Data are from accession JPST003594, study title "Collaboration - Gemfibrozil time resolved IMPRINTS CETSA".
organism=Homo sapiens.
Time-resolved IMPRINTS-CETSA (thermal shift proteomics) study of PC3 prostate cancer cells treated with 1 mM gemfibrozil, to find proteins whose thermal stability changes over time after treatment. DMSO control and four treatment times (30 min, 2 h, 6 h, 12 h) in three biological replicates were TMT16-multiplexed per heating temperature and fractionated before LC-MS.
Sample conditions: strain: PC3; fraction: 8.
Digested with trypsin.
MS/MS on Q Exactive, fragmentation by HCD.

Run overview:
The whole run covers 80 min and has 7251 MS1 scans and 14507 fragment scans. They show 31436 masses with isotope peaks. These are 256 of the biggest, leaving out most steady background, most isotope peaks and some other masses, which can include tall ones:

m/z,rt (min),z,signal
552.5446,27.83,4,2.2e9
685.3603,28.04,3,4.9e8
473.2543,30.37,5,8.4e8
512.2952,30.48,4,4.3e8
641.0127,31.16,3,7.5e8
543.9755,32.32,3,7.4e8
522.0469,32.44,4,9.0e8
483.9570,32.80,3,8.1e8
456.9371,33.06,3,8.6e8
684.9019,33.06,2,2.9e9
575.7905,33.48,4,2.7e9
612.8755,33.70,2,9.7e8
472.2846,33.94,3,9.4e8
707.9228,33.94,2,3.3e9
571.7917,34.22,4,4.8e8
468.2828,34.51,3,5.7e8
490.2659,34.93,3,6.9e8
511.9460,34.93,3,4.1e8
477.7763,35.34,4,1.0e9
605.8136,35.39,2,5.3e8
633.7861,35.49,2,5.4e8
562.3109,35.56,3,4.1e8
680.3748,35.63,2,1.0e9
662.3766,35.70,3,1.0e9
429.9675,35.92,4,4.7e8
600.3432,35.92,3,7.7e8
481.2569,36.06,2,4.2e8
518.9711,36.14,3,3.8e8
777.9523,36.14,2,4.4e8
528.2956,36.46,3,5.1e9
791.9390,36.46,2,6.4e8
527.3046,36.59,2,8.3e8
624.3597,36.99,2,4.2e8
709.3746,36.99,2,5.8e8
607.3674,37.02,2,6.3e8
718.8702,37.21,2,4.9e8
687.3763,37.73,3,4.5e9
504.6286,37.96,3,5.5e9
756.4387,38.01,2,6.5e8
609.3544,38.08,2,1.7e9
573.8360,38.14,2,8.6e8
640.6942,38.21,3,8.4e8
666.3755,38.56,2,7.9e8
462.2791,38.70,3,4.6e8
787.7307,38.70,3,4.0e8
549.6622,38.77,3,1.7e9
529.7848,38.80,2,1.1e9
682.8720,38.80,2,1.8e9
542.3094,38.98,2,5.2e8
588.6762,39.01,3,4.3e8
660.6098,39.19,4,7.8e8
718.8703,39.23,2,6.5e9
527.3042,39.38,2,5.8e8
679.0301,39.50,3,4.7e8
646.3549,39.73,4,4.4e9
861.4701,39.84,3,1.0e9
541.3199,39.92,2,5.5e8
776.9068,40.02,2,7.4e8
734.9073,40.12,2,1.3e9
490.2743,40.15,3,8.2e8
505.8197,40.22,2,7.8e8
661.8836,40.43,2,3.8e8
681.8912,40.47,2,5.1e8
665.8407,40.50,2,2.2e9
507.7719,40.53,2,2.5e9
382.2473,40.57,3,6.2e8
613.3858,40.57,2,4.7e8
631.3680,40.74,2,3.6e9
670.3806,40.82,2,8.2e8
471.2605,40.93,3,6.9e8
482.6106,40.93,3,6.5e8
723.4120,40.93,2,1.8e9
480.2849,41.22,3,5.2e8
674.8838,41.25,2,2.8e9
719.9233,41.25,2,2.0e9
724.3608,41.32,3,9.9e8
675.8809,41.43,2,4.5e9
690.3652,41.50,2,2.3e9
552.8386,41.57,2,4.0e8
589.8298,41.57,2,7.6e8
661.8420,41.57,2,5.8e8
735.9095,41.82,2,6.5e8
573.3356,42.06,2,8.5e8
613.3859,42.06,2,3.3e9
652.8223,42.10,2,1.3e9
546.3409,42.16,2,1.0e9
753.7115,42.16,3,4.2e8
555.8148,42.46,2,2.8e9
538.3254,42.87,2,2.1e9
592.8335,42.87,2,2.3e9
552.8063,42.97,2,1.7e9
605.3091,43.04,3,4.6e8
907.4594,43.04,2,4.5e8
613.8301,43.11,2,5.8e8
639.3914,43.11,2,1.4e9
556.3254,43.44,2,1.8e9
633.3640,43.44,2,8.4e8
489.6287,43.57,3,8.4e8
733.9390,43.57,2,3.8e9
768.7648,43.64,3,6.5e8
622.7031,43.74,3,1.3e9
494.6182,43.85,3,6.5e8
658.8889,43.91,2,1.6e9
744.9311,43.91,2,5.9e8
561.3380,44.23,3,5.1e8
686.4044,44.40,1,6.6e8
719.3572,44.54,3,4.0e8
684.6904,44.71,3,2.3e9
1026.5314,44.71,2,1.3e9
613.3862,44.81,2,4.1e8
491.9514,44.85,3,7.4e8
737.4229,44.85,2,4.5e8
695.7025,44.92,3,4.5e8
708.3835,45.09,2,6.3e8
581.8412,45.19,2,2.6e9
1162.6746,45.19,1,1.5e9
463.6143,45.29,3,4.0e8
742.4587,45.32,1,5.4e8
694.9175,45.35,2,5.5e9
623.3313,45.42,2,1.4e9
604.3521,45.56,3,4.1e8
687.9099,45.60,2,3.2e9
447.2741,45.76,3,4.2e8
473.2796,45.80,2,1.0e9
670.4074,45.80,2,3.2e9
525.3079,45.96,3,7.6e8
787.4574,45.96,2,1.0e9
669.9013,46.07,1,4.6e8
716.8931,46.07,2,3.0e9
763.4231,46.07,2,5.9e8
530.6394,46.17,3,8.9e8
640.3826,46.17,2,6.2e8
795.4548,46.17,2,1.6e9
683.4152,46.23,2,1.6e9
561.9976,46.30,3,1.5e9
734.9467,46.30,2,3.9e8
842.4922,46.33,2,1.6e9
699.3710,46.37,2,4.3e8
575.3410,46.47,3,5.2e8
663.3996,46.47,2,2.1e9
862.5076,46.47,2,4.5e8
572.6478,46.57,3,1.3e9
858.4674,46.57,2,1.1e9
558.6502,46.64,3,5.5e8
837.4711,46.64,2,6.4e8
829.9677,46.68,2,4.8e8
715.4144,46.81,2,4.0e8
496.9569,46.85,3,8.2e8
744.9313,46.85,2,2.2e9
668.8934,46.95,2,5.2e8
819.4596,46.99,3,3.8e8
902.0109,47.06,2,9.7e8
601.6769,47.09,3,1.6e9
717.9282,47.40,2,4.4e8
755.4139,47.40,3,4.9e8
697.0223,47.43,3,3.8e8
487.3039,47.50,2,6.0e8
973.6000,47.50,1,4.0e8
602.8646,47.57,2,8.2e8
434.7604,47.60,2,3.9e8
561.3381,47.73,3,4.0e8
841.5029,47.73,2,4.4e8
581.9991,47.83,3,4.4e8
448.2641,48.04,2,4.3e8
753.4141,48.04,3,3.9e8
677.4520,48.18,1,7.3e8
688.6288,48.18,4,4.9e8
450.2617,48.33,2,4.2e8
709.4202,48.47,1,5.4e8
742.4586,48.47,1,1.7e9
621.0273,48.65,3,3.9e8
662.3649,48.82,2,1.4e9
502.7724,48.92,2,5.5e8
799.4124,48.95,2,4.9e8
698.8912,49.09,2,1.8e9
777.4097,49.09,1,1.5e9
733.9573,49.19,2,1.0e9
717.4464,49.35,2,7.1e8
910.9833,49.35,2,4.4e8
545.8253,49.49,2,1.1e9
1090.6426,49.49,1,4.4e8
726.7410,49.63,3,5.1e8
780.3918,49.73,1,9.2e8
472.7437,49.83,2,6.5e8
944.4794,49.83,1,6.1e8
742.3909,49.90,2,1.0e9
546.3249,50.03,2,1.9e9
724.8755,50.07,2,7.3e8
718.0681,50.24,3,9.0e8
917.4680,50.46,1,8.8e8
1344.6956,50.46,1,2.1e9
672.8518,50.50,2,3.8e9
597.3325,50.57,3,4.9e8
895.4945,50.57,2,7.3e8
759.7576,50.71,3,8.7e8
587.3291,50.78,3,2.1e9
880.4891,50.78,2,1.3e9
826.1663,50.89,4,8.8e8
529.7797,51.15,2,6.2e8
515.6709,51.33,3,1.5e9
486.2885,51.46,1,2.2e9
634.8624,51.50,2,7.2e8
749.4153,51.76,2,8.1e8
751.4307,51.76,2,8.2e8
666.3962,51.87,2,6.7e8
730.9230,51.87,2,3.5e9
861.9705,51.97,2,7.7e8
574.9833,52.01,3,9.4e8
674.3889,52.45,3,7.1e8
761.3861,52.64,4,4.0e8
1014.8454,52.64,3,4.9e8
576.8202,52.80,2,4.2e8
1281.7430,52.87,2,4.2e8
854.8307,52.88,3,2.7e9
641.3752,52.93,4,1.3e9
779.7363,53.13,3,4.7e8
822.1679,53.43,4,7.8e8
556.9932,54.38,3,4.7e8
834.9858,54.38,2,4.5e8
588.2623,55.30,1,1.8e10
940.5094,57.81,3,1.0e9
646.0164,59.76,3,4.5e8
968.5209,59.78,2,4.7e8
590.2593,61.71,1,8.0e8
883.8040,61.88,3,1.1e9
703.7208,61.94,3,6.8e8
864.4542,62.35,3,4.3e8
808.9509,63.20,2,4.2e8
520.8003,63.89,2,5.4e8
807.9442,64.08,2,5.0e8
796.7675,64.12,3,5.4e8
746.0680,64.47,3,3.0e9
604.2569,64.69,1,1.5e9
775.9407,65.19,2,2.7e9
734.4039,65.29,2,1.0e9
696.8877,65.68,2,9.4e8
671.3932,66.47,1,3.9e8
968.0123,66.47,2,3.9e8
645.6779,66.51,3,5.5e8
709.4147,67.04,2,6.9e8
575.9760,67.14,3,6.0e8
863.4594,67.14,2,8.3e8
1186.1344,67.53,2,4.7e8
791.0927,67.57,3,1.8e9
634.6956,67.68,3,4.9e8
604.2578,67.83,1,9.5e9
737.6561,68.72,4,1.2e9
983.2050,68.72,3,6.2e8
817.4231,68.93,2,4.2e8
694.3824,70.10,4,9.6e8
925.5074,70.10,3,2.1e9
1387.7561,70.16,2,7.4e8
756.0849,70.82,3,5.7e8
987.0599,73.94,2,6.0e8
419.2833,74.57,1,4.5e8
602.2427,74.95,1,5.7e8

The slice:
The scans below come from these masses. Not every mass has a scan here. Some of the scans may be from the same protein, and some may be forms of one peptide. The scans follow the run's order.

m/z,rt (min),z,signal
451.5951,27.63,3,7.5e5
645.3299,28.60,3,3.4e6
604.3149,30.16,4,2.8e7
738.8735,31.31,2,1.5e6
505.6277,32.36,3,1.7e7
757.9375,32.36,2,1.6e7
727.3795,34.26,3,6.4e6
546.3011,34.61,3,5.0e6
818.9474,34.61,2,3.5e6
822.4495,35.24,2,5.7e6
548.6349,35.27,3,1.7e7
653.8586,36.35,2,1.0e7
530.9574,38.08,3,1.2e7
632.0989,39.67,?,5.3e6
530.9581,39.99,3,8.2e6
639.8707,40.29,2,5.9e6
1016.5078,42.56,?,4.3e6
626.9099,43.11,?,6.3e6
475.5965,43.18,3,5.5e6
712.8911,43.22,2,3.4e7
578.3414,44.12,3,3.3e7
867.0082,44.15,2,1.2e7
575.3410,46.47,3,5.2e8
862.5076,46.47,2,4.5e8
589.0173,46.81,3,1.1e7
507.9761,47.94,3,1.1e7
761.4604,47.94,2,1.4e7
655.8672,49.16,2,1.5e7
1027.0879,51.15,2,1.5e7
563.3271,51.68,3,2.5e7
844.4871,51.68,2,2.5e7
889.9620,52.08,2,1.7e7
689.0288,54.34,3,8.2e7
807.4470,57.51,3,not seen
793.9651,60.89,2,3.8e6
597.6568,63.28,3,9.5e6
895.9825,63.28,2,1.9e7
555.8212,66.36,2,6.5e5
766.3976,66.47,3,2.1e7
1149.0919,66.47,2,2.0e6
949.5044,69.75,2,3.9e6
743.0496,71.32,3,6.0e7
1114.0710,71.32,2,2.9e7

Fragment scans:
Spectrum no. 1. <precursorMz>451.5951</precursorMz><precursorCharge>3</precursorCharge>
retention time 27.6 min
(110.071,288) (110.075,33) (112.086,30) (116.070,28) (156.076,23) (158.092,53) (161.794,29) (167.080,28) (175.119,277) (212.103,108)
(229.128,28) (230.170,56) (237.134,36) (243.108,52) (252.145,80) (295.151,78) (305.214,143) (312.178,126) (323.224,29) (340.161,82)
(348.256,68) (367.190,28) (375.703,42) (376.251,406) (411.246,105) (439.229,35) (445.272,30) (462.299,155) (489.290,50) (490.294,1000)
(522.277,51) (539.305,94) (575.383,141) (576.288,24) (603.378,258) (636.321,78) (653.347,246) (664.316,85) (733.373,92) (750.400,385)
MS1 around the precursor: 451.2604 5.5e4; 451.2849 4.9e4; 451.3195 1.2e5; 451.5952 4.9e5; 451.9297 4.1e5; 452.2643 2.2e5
Peptide: (+304.21)-ANLPNQVHR
Probability correct: 0.99
Assignments:
y1 175.119
y2 312.178
y3 411.246
y4 539.305
y5 653.347
y6 750.400
y6++ 375.703
b1 376.251
b2 490.294
b3 603.378
y1-NH3 158.092
y2-NH3 295.151
y4-NH3 522.277
y5-NH3 636.321
y6-NH3 733.373
y6-NH3++ 367.190
a1 348.256
a2 462.299
a3 575.383
internal PN 212.103
internal VH 237.134
internal NQ 243.108
internal PNQ 340.161
internal NLPN 439.229
internal PNQVH 576.288
immonium H 110.071
immonium R-NH3 112.086
cleaved tag 305.214

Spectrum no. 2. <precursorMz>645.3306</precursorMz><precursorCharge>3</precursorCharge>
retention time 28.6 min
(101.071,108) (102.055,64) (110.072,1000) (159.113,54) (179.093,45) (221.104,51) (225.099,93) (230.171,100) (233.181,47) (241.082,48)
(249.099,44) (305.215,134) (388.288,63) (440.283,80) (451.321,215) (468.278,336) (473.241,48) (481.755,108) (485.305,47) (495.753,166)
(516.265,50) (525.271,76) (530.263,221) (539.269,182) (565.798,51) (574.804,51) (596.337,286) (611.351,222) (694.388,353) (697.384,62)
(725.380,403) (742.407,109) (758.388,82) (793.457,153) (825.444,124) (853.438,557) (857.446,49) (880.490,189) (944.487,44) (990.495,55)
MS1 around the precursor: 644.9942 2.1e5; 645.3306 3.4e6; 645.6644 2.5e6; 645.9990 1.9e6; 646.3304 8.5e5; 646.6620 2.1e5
Peptide: (+304.21)-YQEQHSVM(+15.99)C(+57.02)K(+304.21)
Probability correct: 0.99
Assignments:
y1 451.321
y2 611.351
y3 758.388
y5 944.487
b1 468.278
b2 596.337
b3 725.380
b4 853.438
b5 990.495
b5++ 495.753
b6++ 539.269
y3-CH4SO 694.388
y4-CH4SO 793.457
y5-CH4SO 880.490
b6-H2O++ 530.263
a1 440.283
a3 697.384
a4 825.444
internal HS 225.099
immonium Q 101.071
immonium E 102.055
immonium H 110.072
cleaved tag 305.215

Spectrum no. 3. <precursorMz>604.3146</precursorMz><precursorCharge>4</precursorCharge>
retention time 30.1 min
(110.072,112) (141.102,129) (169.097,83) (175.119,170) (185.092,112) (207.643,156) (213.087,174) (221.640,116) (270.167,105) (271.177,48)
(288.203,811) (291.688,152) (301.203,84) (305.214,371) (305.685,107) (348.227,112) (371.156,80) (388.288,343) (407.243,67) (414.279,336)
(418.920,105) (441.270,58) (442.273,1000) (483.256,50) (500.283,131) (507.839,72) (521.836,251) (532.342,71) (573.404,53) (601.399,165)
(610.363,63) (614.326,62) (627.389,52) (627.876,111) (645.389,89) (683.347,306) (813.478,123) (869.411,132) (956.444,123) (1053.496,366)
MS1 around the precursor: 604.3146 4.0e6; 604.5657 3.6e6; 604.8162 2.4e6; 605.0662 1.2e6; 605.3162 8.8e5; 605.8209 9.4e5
Peptide: (+304.21)-HPSK(+304.21)PDPSGEC(+57.02)NPDLR
Probability correct: 0.90
Assignments:
y1 175.119
y2 288.203
y4 500.283
y5 614.326
b1 442.273
b1++ 221.640
b2++ 270.167
y2-NH3 271.177
y4-NH3 483.256
a1 414.279
internal PS 185.092
internal PD 213.087
internal PSGE 371.156
internal K(+304.21)PD 645.389
immonium H 110.072
cleaved tag 305.214

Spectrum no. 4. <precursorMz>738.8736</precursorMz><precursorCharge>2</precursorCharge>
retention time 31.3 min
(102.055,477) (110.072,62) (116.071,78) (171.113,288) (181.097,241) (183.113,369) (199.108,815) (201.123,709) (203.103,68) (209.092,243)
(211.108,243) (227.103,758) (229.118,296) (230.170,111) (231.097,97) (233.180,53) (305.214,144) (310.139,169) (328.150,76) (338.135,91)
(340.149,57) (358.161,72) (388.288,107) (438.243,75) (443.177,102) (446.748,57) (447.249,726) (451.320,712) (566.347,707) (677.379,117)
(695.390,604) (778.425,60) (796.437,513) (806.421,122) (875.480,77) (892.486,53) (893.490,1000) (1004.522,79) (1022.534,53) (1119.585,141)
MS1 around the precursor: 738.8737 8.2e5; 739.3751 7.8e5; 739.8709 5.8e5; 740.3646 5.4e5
Peptide: EVEPEPTEDK(+304.21)
Probability correct: 0.99
Assignments:
y1 451.320
y2 566.347
y3 695.390
y4 796.437
y5 893.490
y5++ 447.249
y6 1022.534
y7 1119.585
b2 229.118
b3 358.161
y3-H2O 677.379
y4-H2O 778.425
y5-H2O 875.480
y5-H2O++ 438.243
y6-H2O 1004.522
b2-H2O 211.108
b3-H2O 340.149
a1 102.055
a2 201.123
internal PT-CO 171.113
internal PT-H2O 181.097
internal PT 199.108
internal TE-CO 203.103
internal EP-H2O 209.092
internal EP 227.103
internal TE 231.097
internal EPT-H2O 310.139
internal EPT 328.150
internal PTED 443.177
cleaved tag 305.214

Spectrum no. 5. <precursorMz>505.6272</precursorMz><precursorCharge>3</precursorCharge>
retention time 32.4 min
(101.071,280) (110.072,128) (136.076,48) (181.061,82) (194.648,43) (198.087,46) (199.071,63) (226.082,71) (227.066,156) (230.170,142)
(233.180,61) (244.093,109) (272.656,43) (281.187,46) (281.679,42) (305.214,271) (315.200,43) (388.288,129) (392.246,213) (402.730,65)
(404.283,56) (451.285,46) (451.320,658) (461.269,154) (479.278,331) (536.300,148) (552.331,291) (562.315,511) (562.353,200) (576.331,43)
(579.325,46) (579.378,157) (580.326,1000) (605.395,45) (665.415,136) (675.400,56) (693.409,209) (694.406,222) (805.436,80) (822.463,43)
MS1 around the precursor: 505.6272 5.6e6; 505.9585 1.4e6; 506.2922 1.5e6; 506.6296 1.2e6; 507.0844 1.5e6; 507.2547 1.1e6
Peptide: (+304.21)-SSTIQDQK(+304.21)
Probability correct: 0.99
Assignments:
y1 451.320
y2 579.378
y3 694.406
y4 822.463
y7++ 562.315
b1 392.246
b2 479.278
b3 580.326
b4 693.409
y2-NH3 562.353
y2-NH3++ 281.679
y4-NH3 805.436
y4-H2O++ 402.730
b2-H2O 461.269
b4-H2O 675.400
a2 451.285
a3 552.331
a4 665.415
internal QD 244.093
immonium Q 101.071
cleaved tag 305.214

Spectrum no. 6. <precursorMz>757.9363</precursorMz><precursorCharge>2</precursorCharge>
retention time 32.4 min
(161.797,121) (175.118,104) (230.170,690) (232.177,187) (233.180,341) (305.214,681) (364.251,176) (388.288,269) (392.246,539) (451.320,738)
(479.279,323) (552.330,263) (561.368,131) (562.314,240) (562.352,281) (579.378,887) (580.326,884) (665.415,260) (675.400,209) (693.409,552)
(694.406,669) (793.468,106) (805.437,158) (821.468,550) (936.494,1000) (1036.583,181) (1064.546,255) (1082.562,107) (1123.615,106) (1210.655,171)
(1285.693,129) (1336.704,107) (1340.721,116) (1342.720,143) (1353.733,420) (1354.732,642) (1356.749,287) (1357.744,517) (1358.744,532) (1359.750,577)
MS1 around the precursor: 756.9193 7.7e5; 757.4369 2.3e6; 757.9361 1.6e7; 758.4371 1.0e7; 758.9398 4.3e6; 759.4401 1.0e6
Same neutral mass as scan 5, in a different charge state and at about the same time. Shared peaks include that scan's b1, b2, b3, b4, y1, y2, y3 and y7++.
Peptide: (+304.21)-SSTIQDQK(+304.21)
Probability correct: 0.99
Assignments:
y1 451.320
y2 579.378
y3 694.406
y7++ 562.314
b1 392.246
b2 479.279
b3 580.326
b4 693.409
b5 821.468
b6 936.494
b7 1064.546
y2-H2O 561.368
y2-NH3 562.352
y4-NH3 805.437
b4-H2O 675.400
a1 364.251
a3 552.330
a4 665.415
a5 793.468
cleaved tag 305.214

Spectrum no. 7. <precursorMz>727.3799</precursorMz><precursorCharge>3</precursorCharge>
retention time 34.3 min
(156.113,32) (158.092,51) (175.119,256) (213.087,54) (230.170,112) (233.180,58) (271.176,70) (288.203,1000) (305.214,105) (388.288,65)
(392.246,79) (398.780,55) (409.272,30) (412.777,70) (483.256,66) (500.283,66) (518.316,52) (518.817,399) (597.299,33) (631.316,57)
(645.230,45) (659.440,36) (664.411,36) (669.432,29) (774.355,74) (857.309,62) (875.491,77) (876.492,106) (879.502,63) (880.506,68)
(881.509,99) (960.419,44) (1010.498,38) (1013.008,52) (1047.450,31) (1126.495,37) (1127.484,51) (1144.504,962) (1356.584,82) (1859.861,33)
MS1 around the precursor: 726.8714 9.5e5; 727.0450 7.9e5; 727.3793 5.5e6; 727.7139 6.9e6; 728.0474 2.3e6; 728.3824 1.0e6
Relative to scan 3, this peptide measures about 234.11 Da lighter. The peaks in common include that scan's y1, y2 and y4.
Peptide: (+304.21)-SK(+304.21)PDPSGEC(+57.02)NPDLR
Probability correct: 0.99
Assignments:
y1 175.119
y2 288.203
y4 500.283
y6 774.355
y8 960.419
y9 1047.450
y10 1144.504
y12 1356.584
b1 392.246
b2++ 412.777
b4++ 518.817
y1-NH3 158.092
y2-NH3 271.176
y4-NH3 483.256
y5-NH3 597.299
y10-H2O 1126.495
y10-NH3 1127.484
internal PD 213.087
internal PSGEC(+57.02)N 645.230
cleaved tag 305.214

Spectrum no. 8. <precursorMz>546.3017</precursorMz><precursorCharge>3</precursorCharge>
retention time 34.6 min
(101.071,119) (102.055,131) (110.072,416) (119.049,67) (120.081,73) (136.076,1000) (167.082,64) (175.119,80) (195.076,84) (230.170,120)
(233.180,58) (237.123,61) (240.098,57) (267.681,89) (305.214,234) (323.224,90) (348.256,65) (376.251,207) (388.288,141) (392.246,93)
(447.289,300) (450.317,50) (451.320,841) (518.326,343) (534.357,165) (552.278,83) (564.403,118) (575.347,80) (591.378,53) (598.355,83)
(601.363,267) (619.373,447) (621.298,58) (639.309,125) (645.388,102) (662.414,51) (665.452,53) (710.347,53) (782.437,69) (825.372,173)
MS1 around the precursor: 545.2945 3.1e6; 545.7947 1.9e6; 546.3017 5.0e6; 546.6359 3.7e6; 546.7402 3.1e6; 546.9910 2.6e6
Peptide: (+304.21)-AAATYEQM(+15.99)K(+304.21)
Probability correct: 0.99
Assignments:
y1 451.320
y2 598.355
b1 376.251
b2 447.289
b3 518.326
b4 619.373
b5 782.437
y2-CH4SO 534.357
y3-CH4SO 662.414
b4-H2O 601.363
a1 348.256
a4 591.378
immonium Q 101.071
immonium E 102.055
immonium Y 136.076
cleaved tag 305.214

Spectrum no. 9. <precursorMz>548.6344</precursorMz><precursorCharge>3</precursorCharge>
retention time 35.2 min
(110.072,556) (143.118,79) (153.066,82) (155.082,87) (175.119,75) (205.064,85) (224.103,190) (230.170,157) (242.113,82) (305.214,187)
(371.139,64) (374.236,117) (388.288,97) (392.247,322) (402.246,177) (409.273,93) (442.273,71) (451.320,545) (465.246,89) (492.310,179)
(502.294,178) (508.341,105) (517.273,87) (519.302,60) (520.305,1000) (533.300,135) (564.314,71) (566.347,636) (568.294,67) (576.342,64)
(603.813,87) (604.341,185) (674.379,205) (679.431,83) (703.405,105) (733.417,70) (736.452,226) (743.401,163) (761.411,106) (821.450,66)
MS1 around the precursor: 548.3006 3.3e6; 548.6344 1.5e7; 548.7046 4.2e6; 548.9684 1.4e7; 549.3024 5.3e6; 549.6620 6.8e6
Peptide: (+304.21)-SQPGSM(+15.99)GLDK(+304.21)
Probability correct: 0.99
Assignments:
y1 451.320
y2 566.347
y3 679.431
y4 736.452
b1 392.247
b2 520.305
b4 674.379
b5 761.411
b2-H2O 502.294
b5-H2O 743.401
a2 492.310
a5 733.417
internal PG 155.082
internal M(+15.99)G 205.064
internal PGS-H2O 224.103
internal PGS 242.113
cleaved tag 305.214

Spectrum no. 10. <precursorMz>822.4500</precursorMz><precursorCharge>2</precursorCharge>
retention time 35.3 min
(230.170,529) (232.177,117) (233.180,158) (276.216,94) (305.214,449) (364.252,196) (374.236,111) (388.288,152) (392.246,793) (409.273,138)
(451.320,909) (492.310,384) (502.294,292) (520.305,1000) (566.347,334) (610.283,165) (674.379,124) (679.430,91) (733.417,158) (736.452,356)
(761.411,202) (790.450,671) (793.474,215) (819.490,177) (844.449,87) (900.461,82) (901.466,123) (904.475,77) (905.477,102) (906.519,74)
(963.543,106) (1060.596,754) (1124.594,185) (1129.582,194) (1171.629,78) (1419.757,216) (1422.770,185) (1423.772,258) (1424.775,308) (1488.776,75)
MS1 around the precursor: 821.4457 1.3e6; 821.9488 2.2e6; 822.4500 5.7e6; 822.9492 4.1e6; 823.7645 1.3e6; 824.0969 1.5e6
The same neutral mass as scan 9, at another charge and at about the same time. Recurring here: scan 9's b1, b2, b4, b5, y1, y2, y3 and y4.
Peptide: (+304.21)-SQPGSM(+15.99)GLDK(+304.21)
Probability correct: 0.99
Assignments:
y1 451.320
y2 566.347
y3 679.430
y4 736.452
y8 1124.594
b1 392.246
b2 520.305
b4 674.379
b5 761.411
y5-CH4SO 819.490
y6-CH4SO 906.519
y7-CH4SO 963.543
y8-CH4SO 1060.596
b2-H2O 502.294
b6-CH4SO 844.449
b7-CH4SO 901.466
b9-CH4SO 1129.582
a1 364.252
a2 492.310
a5 733.417
parent-CH4SO++ 790.450
cleaved tag 305.214

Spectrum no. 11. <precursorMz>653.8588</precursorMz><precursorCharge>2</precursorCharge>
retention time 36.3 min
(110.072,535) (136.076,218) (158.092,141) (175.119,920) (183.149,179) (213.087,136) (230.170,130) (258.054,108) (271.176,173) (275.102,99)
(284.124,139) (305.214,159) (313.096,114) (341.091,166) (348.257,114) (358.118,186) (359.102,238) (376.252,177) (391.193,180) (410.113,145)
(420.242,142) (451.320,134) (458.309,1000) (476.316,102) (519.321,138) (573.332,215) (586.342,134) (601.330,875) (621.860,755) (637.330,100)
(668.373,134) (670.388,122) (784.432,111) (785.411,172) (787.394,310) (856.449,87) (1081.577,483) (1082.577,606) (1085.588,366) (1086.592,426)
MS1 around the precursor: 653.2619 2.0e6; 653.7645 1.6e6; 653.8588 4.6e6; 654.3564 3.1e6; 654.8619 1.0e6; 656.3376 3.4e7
Peptide: (+304.21)-AM(+15.99)NPDAVLR
Probability correct: 0.99
Assignments:
y1 175.119
y4 458.309
y5 573.332
y6 670.388
y7 784.432
b1 376.252
b3 637.330
y1-NH3 158.092
y2-NH3 271.176
b5-CH4SO 785.411
b6-CH4SO 856.449
a1 348.257
parent-CH4SO++ 621.860
internal PDA 284.124
cleaved tag 305.214

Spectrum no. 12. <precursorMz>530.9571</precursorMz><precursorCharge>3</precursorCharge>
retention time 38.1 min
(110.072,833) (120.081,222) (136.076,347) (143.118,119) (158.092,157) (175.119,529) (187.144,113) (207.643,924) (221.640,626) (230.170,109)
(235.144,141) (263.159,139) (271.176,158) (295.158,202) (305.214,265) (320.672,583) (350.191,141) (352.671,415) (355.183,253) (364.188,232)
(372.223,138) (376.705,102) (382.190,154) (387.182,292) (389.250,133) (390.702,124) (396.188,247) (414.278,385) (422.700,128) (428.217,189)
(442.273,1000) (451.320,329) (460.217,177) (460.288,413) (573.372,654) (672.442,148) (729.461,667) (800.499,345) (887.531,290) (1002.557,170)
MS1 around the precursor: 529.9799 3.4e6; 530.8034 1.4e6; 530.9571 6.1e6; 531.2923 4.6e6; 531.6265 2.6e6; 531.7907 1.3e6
Peptide: (+304.21)-HM(+15.99)N(+0.98)SAGVLATLR
Probability correct: 0.99
Assignments:
y1 175.119
y3 389.250
y4 460.288
y5 573.372
y6 672.442
y7 729.461
y8 800.499
y9 887.531
y10 1002.557
b1 442.273
b1++ 221.640
b2++ 295.158
b3++ 352.671
b4++ 396.188
b6++ 460.217
y1-NH3 158.092
y2-NH3 271.176
y3-NH3 372.223
b4-H2O++ 387.182
b5-H2O++ 422.700
a1 414.278
immonium H 110.072
cleaved tag 305.214

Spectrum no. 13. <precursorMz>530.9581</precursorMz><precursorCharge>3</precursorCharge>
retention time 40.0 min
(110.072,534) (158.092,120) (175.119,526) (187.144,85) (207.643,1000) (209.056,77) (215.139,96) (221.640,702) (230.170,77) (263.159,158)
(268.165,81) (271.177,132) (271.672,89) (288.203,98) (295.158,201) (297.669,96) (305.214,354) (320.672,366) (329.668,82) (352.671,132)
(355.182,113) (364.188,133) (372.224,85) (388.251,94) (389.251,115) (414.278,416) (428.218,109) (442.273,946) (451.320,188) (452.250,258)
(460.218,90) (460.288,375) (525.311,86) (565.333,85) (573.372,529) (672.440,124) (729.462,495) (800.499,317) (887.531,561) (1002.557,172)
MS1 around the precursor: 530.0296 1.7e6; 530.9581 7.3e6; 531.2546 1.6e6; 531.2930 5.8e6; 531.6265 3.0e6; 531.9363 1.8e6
The same precursor as scan 12, but 2 min later. The peaks in common include scan 12's y3, y4, y5, y6, y7, y8, y9 and y10.
Peptide: (+304.21)-HM(+15.99)N(+0.98)SAGVLATLR
Probability correct: 0.99
Assignments:
y1 175.119
y2 288.203
y3 389.251
y4 460.288
y5 573.372
y6 672.440
y7 729.462
y8 800.499
y9 887.531
y10 1002.557
b1 442.273
b1++ 221.640
b2++ 295.158
b3++ 352.671
b6++ 460.218
y1-NH3 158.092
y2-NH3 271.177
y3-NH3 372.224
b2-CH4SO 525.311
a1 414.278
internal TL-CO 187.144
internal TL 215.139
immonium H 110.072
cleaved tag 305.214

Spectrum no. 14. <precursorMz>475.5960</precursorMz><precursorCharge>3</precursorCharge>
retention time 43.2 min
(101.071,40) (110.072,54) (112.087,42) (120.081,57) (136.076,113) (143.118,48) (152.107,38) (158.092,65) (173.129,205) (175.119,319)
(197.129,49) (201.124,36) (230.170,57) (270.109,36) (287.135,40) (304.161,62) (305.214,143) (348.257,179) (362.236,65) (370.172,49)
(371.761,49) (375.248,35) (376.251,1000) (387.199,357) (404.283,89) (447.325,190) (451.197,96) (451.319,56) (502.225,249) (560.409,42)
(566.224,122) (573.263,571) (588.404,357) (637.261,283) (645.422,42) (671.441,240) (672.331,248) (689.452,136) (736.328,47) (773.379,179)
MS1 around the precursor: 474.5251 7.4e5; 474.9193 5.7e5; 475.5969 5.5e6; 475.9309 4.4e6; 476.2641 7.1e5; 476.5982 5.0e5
Peptide: (+304.21)-AVLTVADM(+15.99)ER
Probability correct: 0.99
Assignments:
y1 175.119
y2 304.161
y3 451.197
y4 566.224
y5 637.261
y6 736.328
b1 376.251
b3 588.404
b4 689.452
y1-NH3 158.092
y2-NH3 287.135
y3-CH4SO 387.199
y4-CH4SO 502.225
y5-CH4SO 573.263
y6-CH4SO 672.331
y7-CH4SO 773.379
b4-H2O 671.441
a1 348.257
a2 447.325
a3 560.409
internal TV-CO 173.129
internal TV 201.124
immonium R-NH3 112.087
cleaved tag 305.214

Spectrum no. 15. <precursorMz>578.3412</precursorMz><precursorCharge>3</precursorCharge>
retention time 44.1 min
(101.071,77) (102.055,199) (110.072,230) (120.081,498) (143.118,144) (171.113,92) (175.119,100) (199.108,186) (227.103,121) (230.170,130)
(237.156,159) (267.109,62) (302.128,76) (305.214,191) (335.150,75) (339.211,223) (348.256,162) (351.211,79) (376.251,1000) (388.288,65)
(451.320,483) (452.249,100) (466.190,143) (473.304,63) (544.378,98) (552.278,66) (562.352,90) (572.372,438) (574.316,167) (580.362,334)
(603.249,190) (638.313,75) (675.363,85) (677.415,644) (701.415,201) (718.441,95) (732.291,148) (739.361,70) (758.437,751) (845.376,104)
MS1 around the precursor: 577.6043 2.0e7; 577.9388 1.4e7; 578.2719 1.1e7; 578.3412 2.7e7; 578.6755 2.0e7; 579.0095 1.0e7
Peptide: (+304.21)-APVEGIGQPEK(+304.21)
Probability correct: 0.99
Assignments:
y1 451.320
y2 580.362
y3 677.415
y3++ 339.211
b1 376.251
b2 473.304
b3 572.372
b4 701.415
b5 758.437
y2-H2O 562.352
a1 348.256
a3 544.378
internal GI-CO 143.118
internal GI 171.113
internal PE-CO 199.108
internal PE 227.103
immonium Q 101.071
immonium E 102.055
cleaved tag 305.214

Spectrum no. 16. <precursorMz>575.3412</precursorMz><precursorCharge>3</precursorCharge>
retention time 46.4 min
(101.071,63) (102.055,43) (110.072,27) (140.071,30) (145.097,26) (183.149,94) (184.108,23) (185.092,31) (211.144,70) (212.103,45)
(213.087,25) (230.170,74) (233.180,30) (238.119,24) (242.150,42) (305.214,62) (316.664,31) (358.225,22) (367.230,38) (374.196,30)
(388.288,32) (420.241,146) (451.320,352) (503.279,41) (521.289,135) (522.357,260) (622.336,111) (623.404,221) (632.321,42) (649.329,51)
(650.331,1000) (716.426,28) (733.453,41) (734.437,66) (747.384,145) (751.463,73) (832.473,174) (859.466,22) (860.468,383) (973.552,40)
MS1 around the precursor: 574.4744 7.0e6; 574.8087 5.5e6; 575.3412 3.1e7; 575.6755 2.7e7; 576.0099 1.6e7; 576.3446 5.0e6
Peptide: (+304.21)-DTEPLIQTAK(+304.21)
Probability correct: 0.99
Assignments:
y1 451.320
y2 522.357
y3 623.404
y4 751.463
b1 420.241
b2 521.289
b3 650.331
b4 747.384
b5 860.468
b6 973.552
y4-H2O 733.453
y4-NH3 734.437
y4-H2O++ 367.230
b2-H2O 503.279
b3-H2O 632.321
a3 622.336
a5 832.473
internal PL-CO 183.149
internal PL 211.144
internal IQ 242.150
immonium Q 101.071
immonium E 102.055
cleaved tag 305.214

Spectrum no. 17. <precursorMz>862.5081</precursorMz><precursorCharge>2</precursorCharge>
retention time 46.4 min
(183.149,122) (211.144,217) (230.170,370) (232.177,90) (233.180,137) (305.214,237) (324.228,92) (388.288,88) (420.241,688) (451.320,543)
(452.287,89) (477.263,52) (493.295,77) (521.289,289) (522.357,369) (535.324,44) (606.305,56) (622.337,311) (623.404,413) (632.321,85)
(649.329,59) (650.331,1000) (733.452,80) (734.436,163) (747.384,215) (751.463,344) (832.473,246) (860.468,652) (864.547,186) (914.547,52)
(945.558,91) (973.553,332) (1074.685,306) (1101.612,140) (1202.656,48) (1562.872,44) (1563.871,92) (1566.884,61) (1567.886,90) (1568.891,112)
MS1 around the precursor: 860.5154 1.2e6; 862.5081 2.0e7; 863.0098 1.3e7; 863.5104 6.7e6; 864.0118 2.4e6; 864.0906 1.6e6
Same neutral mass as scan 16, in a different charge state and at about the same time. The peaks in common include that scan's b3, b4, b5, b6, y1, y2, y3 and y4.
Peptide: (+304.21)-DTEPLIQTAK(+304.21)
Probability correct: 0.99
Assignments:
y1 451.320
y2 522.357
y3 623.404
y4 751.463
y5 864.547
y7 1074.685
b1 420.241
b2 521.289
b3 650.331
b4 747.384
b5 860.468
b6 973.553
b7 1101.612
b8 1202.656
y4-H2O 733.452
y4-NH3 734.436
b3-H2O 632.321
a2 493.295
a3 622.337
a5 832.473
a6 945.558
internal PL-CO 183.149
internal PL 211.144
internal PLI 324.228
internal PLIQ 452.287
cleaved tag 305.214

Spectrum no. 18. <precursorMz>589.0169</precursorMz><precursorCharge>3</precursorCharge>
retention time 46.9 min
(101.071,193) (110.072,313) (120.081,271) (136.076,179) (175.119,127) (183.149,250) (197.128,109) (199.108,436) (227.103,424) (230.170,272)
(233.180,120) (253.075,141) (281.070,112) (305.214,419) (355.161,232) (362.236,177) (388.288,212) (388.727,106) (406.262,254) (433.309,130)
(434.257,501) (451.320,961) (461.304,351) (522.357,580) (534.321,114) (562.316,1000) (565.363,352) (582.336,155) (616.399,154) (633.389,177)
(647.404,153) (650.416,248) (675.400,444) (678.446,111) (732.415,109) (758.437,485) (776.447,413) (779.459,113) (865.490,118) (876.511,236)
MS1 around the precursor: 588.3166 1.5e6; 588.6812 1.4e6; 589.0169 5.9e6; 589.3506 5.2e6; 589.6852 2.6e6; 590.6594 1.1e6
Peptide: (+304.21)-EQITLPEQAK(+304.21)
Probability correct: 0.99
Assignments:
y1 451.320
y2 522.357
y3 650.416
y4 779.459
y5 876.511
b1 434.257
b2 562.316
b3 675.400
b4 776.447
y1-H2O 433.309
y3-NH3 633.389
b4-H2O 758.437
a1 406.262
a2 534.321
a3 647.404
internal PE-CO 199.108
internal PE 227.103
internal PEQ 355.161
immonium Q 101.071
cleaved tag 305.214

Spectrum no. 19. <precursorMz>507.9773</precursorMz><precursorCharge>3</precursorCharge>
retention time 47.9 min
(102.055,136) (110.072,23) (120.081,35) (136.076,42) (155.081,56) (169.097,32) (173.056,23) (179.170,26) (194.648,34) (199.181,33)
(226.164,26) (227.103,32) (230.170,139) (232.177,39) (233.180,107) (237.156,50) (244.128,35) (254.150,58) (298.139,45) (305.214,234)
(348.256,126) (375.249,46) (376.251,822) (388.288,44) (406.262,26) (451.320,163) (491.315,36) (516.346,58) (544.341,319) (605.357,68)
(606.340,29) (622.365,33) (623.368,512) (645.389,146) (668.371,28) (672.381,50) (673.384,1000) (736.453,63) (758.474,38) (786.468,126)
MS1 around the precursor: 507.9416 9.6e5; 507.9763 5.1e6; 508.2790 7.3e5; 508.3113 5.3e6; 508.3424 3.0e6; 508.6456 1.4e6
Peptide: (+304.21)-APAEILN(+0.98)GK(+304.21)
Probability correct: 0.85
Assignments:
y1 451.320
y1++ 226.164
y3 623.368
y4 736.453
b1 376.251
b3 544.341
b4 673.384
b5 786.468
y2-NH3 491.315
y3-H2O 605.357
y3-NH3 606.340
a1 348.256
a3 516.346
a4 645.389
a5 758.474
internal PA 169.097
internal N(+0.98)G 173.056
internal PAE 298.139
immonium E 102.055
cleaved tag 305.214

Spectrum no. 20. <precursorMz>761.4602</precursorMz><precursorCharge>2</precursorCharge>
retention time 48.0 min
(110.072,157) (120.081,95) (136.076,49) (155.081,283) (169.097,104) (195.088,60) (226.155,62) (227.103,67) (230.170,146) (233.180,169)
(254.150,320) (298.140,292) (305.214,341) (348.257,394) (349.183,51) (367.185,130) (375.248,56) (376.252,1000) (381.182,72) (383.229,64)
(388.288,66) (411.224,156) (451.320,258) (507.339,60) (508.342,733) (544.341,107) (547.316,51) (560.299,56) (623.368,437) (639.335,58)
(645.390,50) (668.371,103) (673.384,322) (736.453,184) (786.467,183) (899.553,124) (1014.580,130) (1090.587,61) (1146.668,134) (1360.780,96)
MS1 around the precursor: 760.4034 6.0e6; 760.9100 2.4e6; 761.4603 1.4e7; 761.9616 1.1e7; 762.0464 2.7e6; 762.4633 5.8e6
The same neutral mass as scan 19, in a different charge state and at about the same time. Shared peaks include that scan's b1, b3, b4, b5, y1, y3 and y4.
Peptide: (+304.21)-APAEILN(+0.98)GK(+304.21)
Probability correct: 0.99
Assignments:
y1 451.320
y2 508.342
y3 623.368
y4 736.453
y8 1146.668
b1 376.252
b3 544.341
b4 673.384
b5 786.467
b6 899.553
b7 1014.580
a1 348.257
a4 645.390
internal PA 169.097
internal PAE 298.140
internal PAEI 411.224
internal PAEILN(+0.98) 639.335
cleaved tag 305.214

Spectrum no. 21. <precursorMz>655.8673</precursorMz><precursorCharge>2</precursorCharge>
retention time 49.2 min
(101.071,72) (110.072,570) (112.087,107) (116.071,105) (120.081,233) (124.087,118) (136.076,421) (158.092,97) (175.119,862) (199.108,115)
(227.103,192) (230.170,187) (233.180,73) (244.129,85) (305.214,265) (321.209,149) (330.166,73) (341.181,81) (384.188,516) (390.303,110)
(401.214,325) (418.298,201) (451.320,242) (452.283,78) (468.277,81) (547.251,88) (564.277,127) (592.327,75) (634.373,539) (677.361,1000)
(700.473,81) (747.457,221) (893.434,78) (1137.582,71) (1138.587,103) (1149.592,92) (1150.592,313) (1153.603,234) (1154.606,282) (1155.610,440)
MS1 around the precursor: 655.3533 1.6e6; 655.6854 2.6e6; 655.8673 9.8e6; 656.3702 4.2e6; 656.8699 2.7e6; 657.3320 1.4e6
Peptide: (+304.21)-LTDLYPER
Probability correct: 0.99
Assignments:
y1 175.119
y3 401.214
y4 564.277
y5 677.361
y7 893.434
b1 418.298
b3 634.373
b4 747.457
y1-NH3 158.092
y3-NH3 384.188
y4-NH3 547.251
a1 390.303
internal PE-CO 199.108
internal PE 227.103
internal TDL 330.166
immonium R-NH3 112.087
immonium Y 136.076
cleaved tag 305.214

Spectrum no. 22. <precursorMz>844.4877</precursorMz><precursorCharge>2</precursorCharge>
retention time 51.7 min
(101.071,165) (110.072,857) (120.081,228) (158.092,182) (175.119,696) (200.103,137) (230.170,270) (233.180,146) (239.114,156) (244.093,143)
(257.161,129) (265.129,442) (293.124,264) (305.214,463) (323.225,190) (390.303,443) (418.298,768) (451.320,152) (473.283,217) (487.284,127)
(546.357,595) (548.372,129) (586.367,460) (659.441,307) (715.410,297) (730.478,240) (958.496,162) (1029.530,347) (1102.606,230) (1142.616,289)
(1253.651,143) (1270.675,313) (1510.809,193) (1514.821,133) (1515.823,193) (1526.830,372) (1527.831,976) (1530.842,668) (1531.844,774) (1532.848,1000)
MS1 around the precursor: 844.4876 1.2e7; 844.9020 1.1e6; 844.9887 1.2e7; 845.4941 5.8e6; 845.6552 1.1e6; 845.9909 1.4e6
Peptide: (+304.21)-LQLANEEIAQVR
Probability correct: 0.99
Assignments:
y1 175.119
y4 473.283
y5 586.367
y6 715.410
y8 958.496
y9 1029.530
y10 1142.616
y11 1270.675
b1 418.298
b2 546.357
b3 659.441
b4 730.478
b7 1102.606
y1-NH3 158.092
y2-NH3 257.161
y11-NH3 1253.651
a1 390.303
internal AQ 200.103
internal NE 244.093
immonium Q 101.071
cleaved tag 305.214

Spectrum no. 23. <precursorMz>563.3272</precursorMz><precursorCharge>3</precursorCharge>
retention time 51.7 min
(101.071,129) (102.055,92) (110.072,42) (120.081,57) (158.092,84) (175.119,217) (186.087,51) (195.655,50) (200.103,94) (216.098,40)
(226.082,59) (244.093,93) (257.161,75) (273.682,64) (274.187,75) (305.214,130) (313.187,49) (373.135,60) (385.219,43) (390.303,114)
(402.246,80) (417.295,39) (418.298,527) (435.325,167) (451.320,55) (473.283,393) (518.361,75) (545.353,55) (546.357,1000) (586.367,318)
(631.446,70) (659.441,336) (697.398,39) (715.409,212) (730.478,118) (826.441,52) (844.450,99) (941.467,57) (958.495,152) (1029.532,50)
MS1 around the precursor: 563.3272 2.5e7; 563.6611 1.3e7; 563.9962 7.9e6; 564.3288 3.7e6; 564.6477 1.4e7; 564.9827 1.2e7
The same neutral mass as scan 22, in a different charge state and at about the same time. Recurring here: that scan's b3, b4, y1, y4, y5, y6, y8 and y9.
Peptide: (+304.21)-LQLANEEIAQVR
Probability correct: 0.99
Assignments:
y1 175.119
y2 274.187
y3 402.246
y4 473.283
y5 586.367
y6 715.409
y7 844.450
y8 958.495
y9 1029.532
b1 418.298
b2 546.357
b3 659.441
b4 730.478
y1-NH3 158.092
y2-NH3 257.161
y3-NH3 385.219
y6-H2O 697.398
y7-H2O 826.441
y8-NH3 941.467
a1 390.303
a2 518.361
a3 631.446
internal AN 186.087
internal AQ 200.103
internal NE-CO 216.098
internal NE-H2O 226.082
internal NE 244.093
internal QLA 313.187
internal NEE 373.135
immonium Q 101.071
immonium E 102.055
cleaved tag 305.214

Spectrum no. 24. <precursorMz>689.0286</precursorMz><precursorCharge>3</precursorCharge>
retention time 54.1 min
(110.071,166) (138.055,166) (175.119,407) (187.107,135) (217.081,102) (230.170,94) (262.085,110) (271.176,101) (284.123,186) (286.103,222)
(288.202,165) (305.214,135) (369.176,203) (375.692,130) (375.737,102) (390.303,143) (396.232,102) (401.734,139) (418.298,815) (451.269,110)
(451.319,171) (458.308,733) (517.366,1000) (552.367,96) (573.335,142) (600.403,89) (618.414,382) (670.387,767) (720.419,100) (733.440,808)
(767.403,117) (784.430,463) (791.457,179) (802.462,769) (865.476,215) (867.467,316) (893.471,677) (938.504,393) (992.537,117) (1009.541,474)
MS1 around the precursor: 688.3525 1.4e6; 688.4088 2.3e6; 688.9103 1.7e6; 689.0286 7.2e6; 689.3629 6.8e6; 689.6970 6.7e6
Relative to scan 11, this peptide measures about 758.36 Da heavier. The peaks in common include that scan's y1, y4, y5, y6 and y7.
Peptide: (+304.21)-LVTDC(+57.02)VAAM(+15.99)NPDAVLR
Probability correct: 0.99
Assignments:
y1 175.119
y2 288.202
y4 458.308
y5 573.335
y6 670.387
y7 784.430
b1 418.298
b2 517.366
b3 618.414
b4 733.440
b5 893.471
b6 992.537
y2-NH3 271.176
y7-NH3 767.403
y8-CH4SO 867.467
y9-CH4SO 938.504
y10-CH4SO 1009.541
b3-H2O 600.403
a1 390.303
a5 865.476
internal TD 217.081
internal M(+15.99)N 262.085
internal PDA 284.123
cleaved tag 305.214

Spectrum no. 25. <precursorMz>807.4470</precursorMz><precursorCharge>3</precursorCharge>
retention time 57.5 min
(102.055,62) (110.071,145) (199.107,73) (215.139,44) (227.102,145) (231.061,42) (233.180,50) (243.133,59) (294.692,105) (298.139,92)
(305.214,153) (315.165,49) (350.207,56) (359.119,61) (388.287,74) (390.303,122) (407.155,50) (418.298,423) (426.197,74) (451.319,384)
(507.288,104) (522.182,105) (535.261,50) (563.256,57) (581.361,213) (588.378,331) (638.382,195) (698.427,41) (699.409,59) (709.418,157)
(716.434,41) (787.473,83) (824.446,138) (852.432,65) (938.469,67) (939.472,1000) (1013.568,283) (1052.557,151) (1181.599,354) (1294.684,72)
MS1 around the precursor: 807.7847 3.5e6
Peptide: (+304.21)-IYGADDIELLPEAQHK(+304.21)
Probability correct: 0.99
Assignments:
y1 451.319
y2 588.378
y2++ 294.692
y3 716.434
y4 787.473
y6 1013.568
y6++ 507.288
b1 418.298
b2 581.361
b3 638.382
b4 709.418
b5 824.446
b6 939.472
b7 1052.557
b8 1181.599
b9 1294.684
y3-H2O 698.427
y3-NH3 699.409
y3-NH3++ 350.207
a1 390.303
internal PE-CO 199.107
internal IE-CO 215.139
internal PE 227.102
internal DD 231.061
internal IE 243.133
internal PEA 298.139
internal GADD 359.119
internal YGAD 407.155
internal PEAQ 426.197
internal PEAQH 563.256
immonium E 102.055
immonium H 110.071
cleaved tag 305.214

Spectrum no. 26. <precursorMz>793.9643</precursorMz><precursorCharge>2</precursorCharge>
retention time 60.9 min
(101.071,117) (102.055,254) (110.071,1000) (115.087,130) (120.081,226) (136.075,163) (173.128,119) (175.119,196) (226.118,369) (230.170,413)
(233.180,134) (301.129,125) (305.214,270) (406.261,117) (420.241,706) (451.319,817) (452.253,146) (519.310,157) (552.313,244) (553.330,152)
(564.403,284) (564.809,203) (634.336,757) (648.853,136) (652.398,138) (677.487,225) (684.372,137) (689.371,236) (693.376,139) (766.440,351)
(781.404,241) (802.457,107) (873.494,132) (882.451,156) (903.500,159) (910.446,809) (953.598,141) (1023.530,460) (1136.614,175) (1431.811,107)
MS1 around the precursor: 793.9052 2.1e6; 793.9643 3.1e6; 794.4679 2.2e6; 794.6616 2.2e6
Peptide: (+304.21)-DVDFELIK(+304.21)
Probability correct: 0.99
Assignments:
y1 451.319
y2 564.403
y3 677.487
y5 953.598
b1 420.241
b2 519.310
b3 634.336
b4 781.404
b5 910.446
b6 1023.530
b7 1136.614
a5 882.451
immonium E 102.055
immonium F 120.081
cleaved tag 305.214

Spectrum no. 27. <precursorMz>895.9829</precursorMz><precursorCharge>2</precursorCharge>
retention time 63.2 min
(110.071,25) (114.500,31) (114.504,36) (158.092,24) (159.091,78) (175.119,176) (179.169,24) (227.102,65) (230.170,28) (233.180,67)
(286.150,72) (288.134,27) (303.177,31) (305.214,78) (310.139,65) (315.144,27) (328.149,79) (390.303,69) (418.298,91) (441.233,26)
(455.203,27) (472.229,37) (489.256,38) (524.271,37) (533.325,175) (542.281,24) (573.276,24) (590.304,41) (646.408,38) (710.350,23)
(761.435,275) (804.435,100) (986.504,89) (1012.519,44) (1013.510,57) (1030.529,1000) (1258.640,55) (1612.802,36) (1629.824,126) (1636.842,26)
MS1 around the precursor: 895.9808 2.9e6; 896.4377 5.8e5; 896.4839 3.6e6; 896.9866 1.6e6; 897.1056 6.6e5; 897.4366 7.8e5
Peptide: (+304.21)-LDIDPETITWQR
Probability correct: 0.99
Assignments:
y1 175.119
y2 303.177
y3 489.256
y4 590.304
y6 804.435
y8 1030.529
y9++ 573.276
y10 1258.640
b1 418.298
b2 533.325
b3 646.408
b4 761.435
y1-NH3 158.092
y2-NH3 286.150
y3-NH3 472.229
y8-H2O 1012.519
y8-NH3 1013.510
a1 390.303
internal PE 227.102
internal TW 288.134
internal PET-H2O 310.139
internal WQ 315.144
internal PET 328.149
internal PETI 441.233
internal PETIT 542.281
immonium W 159.091
cleaved tag 305.214

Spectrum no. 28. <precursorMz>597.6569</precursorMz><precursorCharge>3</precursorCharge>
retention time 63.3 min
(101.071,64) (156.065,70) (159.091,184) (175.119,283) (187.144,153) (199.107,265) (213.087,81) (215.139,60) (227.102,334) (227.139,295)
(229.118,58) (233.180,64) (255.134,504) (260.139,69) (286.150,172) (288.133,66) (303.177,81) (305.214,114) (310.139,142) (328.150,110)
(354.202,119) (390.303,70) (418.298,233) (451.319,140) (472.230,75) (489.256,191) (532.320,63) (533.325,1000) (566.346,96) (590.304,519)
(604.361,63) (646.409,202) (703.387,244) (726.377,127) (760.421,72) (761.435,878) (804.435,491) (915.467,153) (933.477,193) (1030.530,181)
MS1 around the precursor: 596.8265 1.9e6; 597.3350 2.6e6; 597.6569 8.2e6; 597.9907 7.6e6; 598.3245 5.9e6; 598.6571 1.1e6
The same neutral mass as scan 27, in a different charge state and at about the same time. Recurring here: scan 27's b3, b4, y1, y2, y3, y4, y6 and y8.
Peptide: (+304.21)-LDIDPETITWQR
Probability correct: 0.99
Assignments:
y1 175.119
y2 303.177
y3 489.256
y4 590.304
y5 703.387
y6 804.435
y7 933.477
y8 1030.530
b1 418.298
b2 533.325
b3 646.409
b4 761.435
y2-NH3 286.150
y3-NH3 472.230
y7-H2O 915.467
a1 390.303
internal TI-CO 187.144
internal PE-CO 199.107
internal DP 213.087
internal TI 215.139
internal PE 227.102
internal DI 229.118
internal TW-CO 260.139
internal TW 288.133
internal PET-H2O 310.139
internal PET 328.150
immonium Q 101.071
immonium W 159.091
cleaved tag 305.214

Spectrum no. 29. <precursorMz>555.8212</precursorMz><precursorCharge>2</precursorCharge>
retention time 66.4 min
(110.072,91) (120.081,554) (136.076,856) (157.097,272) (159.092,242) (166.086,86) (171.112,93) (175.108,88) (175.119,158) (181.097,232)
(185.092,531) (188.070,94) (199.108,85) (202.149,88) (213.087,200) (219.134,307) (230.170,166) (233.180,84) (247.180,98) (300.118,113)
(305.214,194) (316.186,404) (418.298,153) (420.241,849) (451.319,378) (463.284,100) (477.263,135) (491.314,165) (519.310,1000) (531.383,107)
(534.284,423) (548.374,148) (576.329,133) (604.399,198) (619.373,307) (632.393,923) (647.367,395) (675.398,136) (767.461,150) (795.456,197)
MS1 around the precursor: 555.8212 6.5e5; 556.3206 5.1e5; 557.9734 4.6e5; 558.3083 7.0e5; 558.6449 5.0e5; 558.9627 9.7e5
Peptide: (+304.21)-DVLYPSL
Probability correct: 0.95
Assignments:
y2 219.134
y3 316.186
b1 420.241
b2 519.310
b3 632.393
b4 795.456
a2 491.314
a3 604.399
a4 767.461
internal PS-CO 157.097
internal PS 185.092
immonium Y 136.076
cleaved tag 305.214

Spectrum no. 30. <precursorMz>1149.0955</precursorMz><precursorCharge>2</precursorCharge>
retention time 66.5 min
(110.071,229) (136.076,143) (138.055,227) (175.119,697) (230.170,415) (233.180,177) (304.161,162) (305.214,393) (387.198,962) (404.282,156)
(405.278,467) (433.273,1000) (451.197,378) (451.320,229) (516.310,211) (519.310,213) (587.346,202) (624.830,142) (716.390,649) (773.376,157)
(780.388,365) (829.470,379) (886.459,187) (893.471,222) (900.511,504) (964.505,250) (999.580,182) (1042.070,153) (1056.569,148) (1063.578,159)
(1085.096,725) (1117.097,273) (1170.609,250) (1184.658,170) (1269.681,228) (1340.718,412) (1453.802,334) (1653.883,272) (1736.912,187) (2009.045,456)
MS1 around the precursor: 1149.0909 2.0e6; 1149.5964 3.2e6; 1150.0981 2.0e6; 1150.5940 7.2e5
Against scan 14, this peptide measures about 872.41 Da heavier. The peaks in common include that scan's y1, y2 and y3.
Peptide: (+304.21)-QM(+15.99)AEIAVNAVLTVADM(+15.99)ER
Probability correct: 0.90
Assignments:
y1 175.119
y2 304.161
y3 451.197
b1 433.273
b4 780.388
b5 893.471
b6 964.505
b7 1063.578
y3-CH4SO 387.198
y7-CH4SO 773.376
y8-CH4SO 886.459
y10-CH4SO 1056.569
y11-CH4SO 1170.609
y12-CH4SO 1269.681
y13-CH4SO 1340.718
y14-CH4SO 1453.802
y16-CH4SO 1653.883
b2-CH4SO 516.310
b3-CH4SO 587.346
b4-CH4SO 716.390
b5-CH4SO 829.470
b6-CH4SO 900.511
b7-CH4SO 999.580
b9-CH4SO 1184.658
a1 405.278
parent-CH4SO++ 1117.097
cleaved tag 305.214

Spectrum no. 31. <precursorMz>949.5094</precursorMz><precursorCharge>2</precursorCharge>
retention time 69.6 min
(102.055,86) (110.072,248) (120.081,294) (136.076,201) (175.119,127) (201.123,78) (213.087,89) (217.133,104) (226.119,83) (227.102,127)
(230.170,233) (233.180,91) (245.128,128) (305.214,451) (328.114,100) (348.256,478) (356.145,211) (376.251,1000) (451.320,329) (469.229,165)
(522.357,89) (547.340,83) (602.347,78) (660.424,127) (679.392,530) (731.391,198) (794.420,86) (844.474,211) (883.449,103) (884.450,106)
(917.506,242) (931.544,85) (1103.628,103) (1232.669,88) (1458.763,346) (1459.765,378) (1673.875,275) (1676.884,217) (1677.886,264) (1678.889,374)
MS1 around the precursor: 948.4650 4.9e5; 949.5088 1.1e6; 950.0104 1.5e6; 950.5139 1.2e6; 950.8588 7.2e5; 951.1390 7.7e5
Peptide: no reliable match

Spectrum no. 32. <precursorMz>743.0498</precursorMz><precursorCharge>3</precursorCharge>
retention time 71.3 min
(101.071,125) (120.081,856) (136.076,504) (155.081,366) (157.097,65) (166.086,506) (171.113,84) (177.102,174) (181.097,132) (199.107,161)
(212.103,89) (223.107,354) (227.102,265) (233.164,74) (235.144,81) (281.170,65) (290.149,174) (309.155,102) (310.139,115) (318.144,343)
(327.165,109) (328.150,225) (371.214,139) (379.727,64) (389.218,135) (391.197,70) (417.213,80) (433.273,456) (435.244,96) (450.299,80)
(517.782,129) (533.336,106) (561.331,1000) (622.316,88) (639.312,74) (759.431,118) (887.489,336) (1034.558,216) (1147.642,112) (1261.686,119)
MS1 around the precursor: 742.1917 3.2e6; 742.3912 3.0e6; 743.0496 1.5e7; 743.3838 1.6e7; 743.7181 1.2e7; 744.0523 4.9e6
Peptide: (+304.21)-QQPTQFINPETPGYVGF
Probability correct: 0.99
Assignments:
y1 166.086
y2 223.107
y6 639.312
b1 433.273
b2 561.331
b4 759.431
b5 887.489
b6 1034.558
b7 1147.642
b8 1261.686
a2 533.336
internal PG 155.081
internal VG 157.097
internal PT-CO 171.113
internal PT-H2O 181.097
internal PT 199.107
internal NP 212.103
internal PE 227.102
internal QPT-H2O 309.155
internal PET-H2O 310.139
internal PGY 318.144
internal QPT 327.165
internal PET 328.150
internal QFI 389.218
internal PGYV 417.213
immonium Q 101.071
immonium F 120.081
immonium Y 136.076

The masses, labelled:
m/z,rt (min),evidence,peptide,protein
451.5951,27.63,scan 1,(+304.21)-ANLPNQVHR,SEPTIN2
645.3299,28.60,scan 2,(+304.21)-YQEQHSVM(+15.99)C(+57.02)K(+304.21),PEX19
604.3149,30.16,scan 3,(+304.21)-HPSK(+304.21)PDPSGEC(+57.02)NPDLR,RBBP4
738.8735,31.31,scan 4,EVEPEPTEDK(+304.21),EIF2S2
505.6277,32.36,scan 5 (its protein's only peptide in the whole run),(+304.21)-SSTIQDQK(+304.21),WASF2 (rests on one peptide)
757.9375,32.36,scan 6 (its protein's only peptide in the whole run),(+304.21)-SSTIQDQK(+304.21),WASF2 (rests on one peptide)
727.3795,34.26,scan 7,(+304.21)-SK(+304.21)PDPSGEC(+57.02)NPDLR,RBBP4
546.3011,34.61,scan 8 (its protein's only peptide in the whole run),(+304.21)-AAATYEQM(+15.99)K(+304.21),DHRS11 (rests on one peptide)
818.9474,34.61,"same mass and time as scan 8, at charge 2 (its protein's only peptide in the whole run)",(+304.21)-AAATYEQM(+15.99)K(+304.21),DHRS11 (rests on one peptide)
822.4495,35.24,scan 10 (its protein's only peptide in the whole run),(+304.21)-SQPGSM(+15.99)GLDK(+304.21),MCFD2 (rests on one peptide)
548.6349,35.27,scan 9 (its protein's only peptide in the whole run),(+304.21)-SQPGSM(+15.99)GLDK(+304.21),MCFD2 (rests on one peptide)
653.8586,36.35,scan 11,(+304.21)-AM(+15.99)NPDAVLR,BPNT1
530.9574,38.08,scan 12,(+304.21)-HM(+15.99)N(+0.98)SAGVLATLR,BPNT1
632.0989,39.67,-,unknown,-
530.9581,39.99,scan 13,(+304.21)-HM(+15.99)N(+0.98)SAGVLATLR,BPNT1
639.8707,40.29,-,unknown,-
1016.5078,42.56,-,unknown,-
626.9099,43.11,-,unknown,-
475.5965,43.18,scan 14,(+304.21)-AVLTVADM(+15.99)ER,CCT5
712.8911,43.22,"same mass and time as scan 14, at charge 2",(+304.21)-AVLTVADM(+15.99)ER,CCT5
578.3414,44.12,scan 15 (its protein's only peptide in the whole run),(+304.21)-APVEGIGQPEK(+304.21),SPRYD4 (rests on one peptide)
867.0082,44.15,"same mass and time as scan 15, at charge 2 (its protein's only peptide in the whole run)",(+304.21)-APVEGIGQPEK(+304.21),SPRYD4 (rests on one peptide)
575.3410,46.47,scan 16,(+304.21)-DTEPLIQTAK(+304.21),CCT5
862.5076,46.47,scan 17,(+304.21)-DTEPLIQTAK(+304.21),CCT5
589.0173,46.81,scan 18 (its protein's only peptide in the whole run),(+304.21)-EQITLPEQAK(+304.21),UBXN7 (rests on one peptide)
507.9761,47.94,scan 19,(+304.21)-APAEILN(+0.98)GK(+304.21),MTHFD1
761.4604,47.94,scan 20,(+304.21)-APAEILN(+0.98)GK(+304.21),MTHFD1
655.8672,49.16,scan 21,(+304.21)-LTDLYPER,SEPTIN2
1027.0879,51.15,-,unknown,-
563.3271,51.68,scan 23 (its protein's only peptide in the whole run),(+304.21)-LQLANEEIAQVR,TACC3 (rests on one peptide)
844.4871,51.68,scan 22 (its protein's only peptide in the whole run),(+304.21)-LQLANEEIAQVR,TACC3 (rests on one peptide)
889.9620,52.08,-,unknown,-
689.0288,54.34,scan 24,(+304.21)-LVTDC(+57.02)VAAM(+15.99)NPDAVLR,BPNT1
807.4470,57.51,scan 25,(+304.21)-IYGADDIELLPEAQHK(+304.21),MTHFD1
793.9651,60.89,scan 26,(+304.21)-DVDFELIK(+304.21),CCT5
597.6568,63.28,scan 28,(+304.21)-LDIDPETITWQR,MTHFD1
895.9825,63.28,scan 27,(+304.21)-LDIDPETITWQR,MTHFD1
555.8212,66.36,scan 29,(+304.21)-DVLYPSL,PEX19 (or a close relative)
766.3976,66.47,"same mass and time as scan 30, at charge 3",(+304.21)-QM(+15.99)AEIAVNAVLTVADM(+15.99)ER,CCT5
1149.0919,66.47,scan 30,(+304.21)-QM(+15.99)AEIAVNAVLTVADM(+15.99)ER,CCT5
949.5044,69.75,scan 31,unknown,-
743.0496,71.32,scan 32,(+304.21)-QQPTQFINPETPGYVGF,SEPTIN2
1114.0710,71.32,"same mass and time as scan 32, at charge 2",(+304.21)-QQPTQFINPETPGYVGF,SEPTIN2

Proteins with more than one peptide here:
- Scans 1, 21 and 32: 3 peptides of Septin-2 (SEPTIN2, Q15019). These scans cover residues 4-29 and 59-66 of its 361 residues.
- Scans 2 and 29: 2 peptides of Peroxisomal biogenesis factor 19 (PEX19, P40855). These scans cover residues 186-192 and 218-227 of its 299 residues. 1 of the peptides could also come from a close relative.
- Scans 3 and 7: 2 peptides of Histone-binding protein RBBP4 (RBBP4, Q09028). These scans cover residues 157-172 of its 425 residues.
- Scans 11, 12, 13 and 24: 3 peptides of 3'(2'),5'-bisphosphate nucleotidase 1 (BPNT1, O95861). These scans cover residues 202-217 and 278-289 of its 308 residues.
- Scans 14, 16, 17, 26 and 30: 4 peptides of T-complex protein 1 subunit epsilon (CCT5, P48643). These scans cover residues 161-170, 184-201 and 203-210 of its 541 residues.
- Scans 19, 20, 25, 27 and 28: 3 peptides of C-1-tetrahydrofolate synthase, cytoplasmic (MTHFD1, P11586). These scans cover residues 2-10, 521-532 and 833-848 of its 935 residues.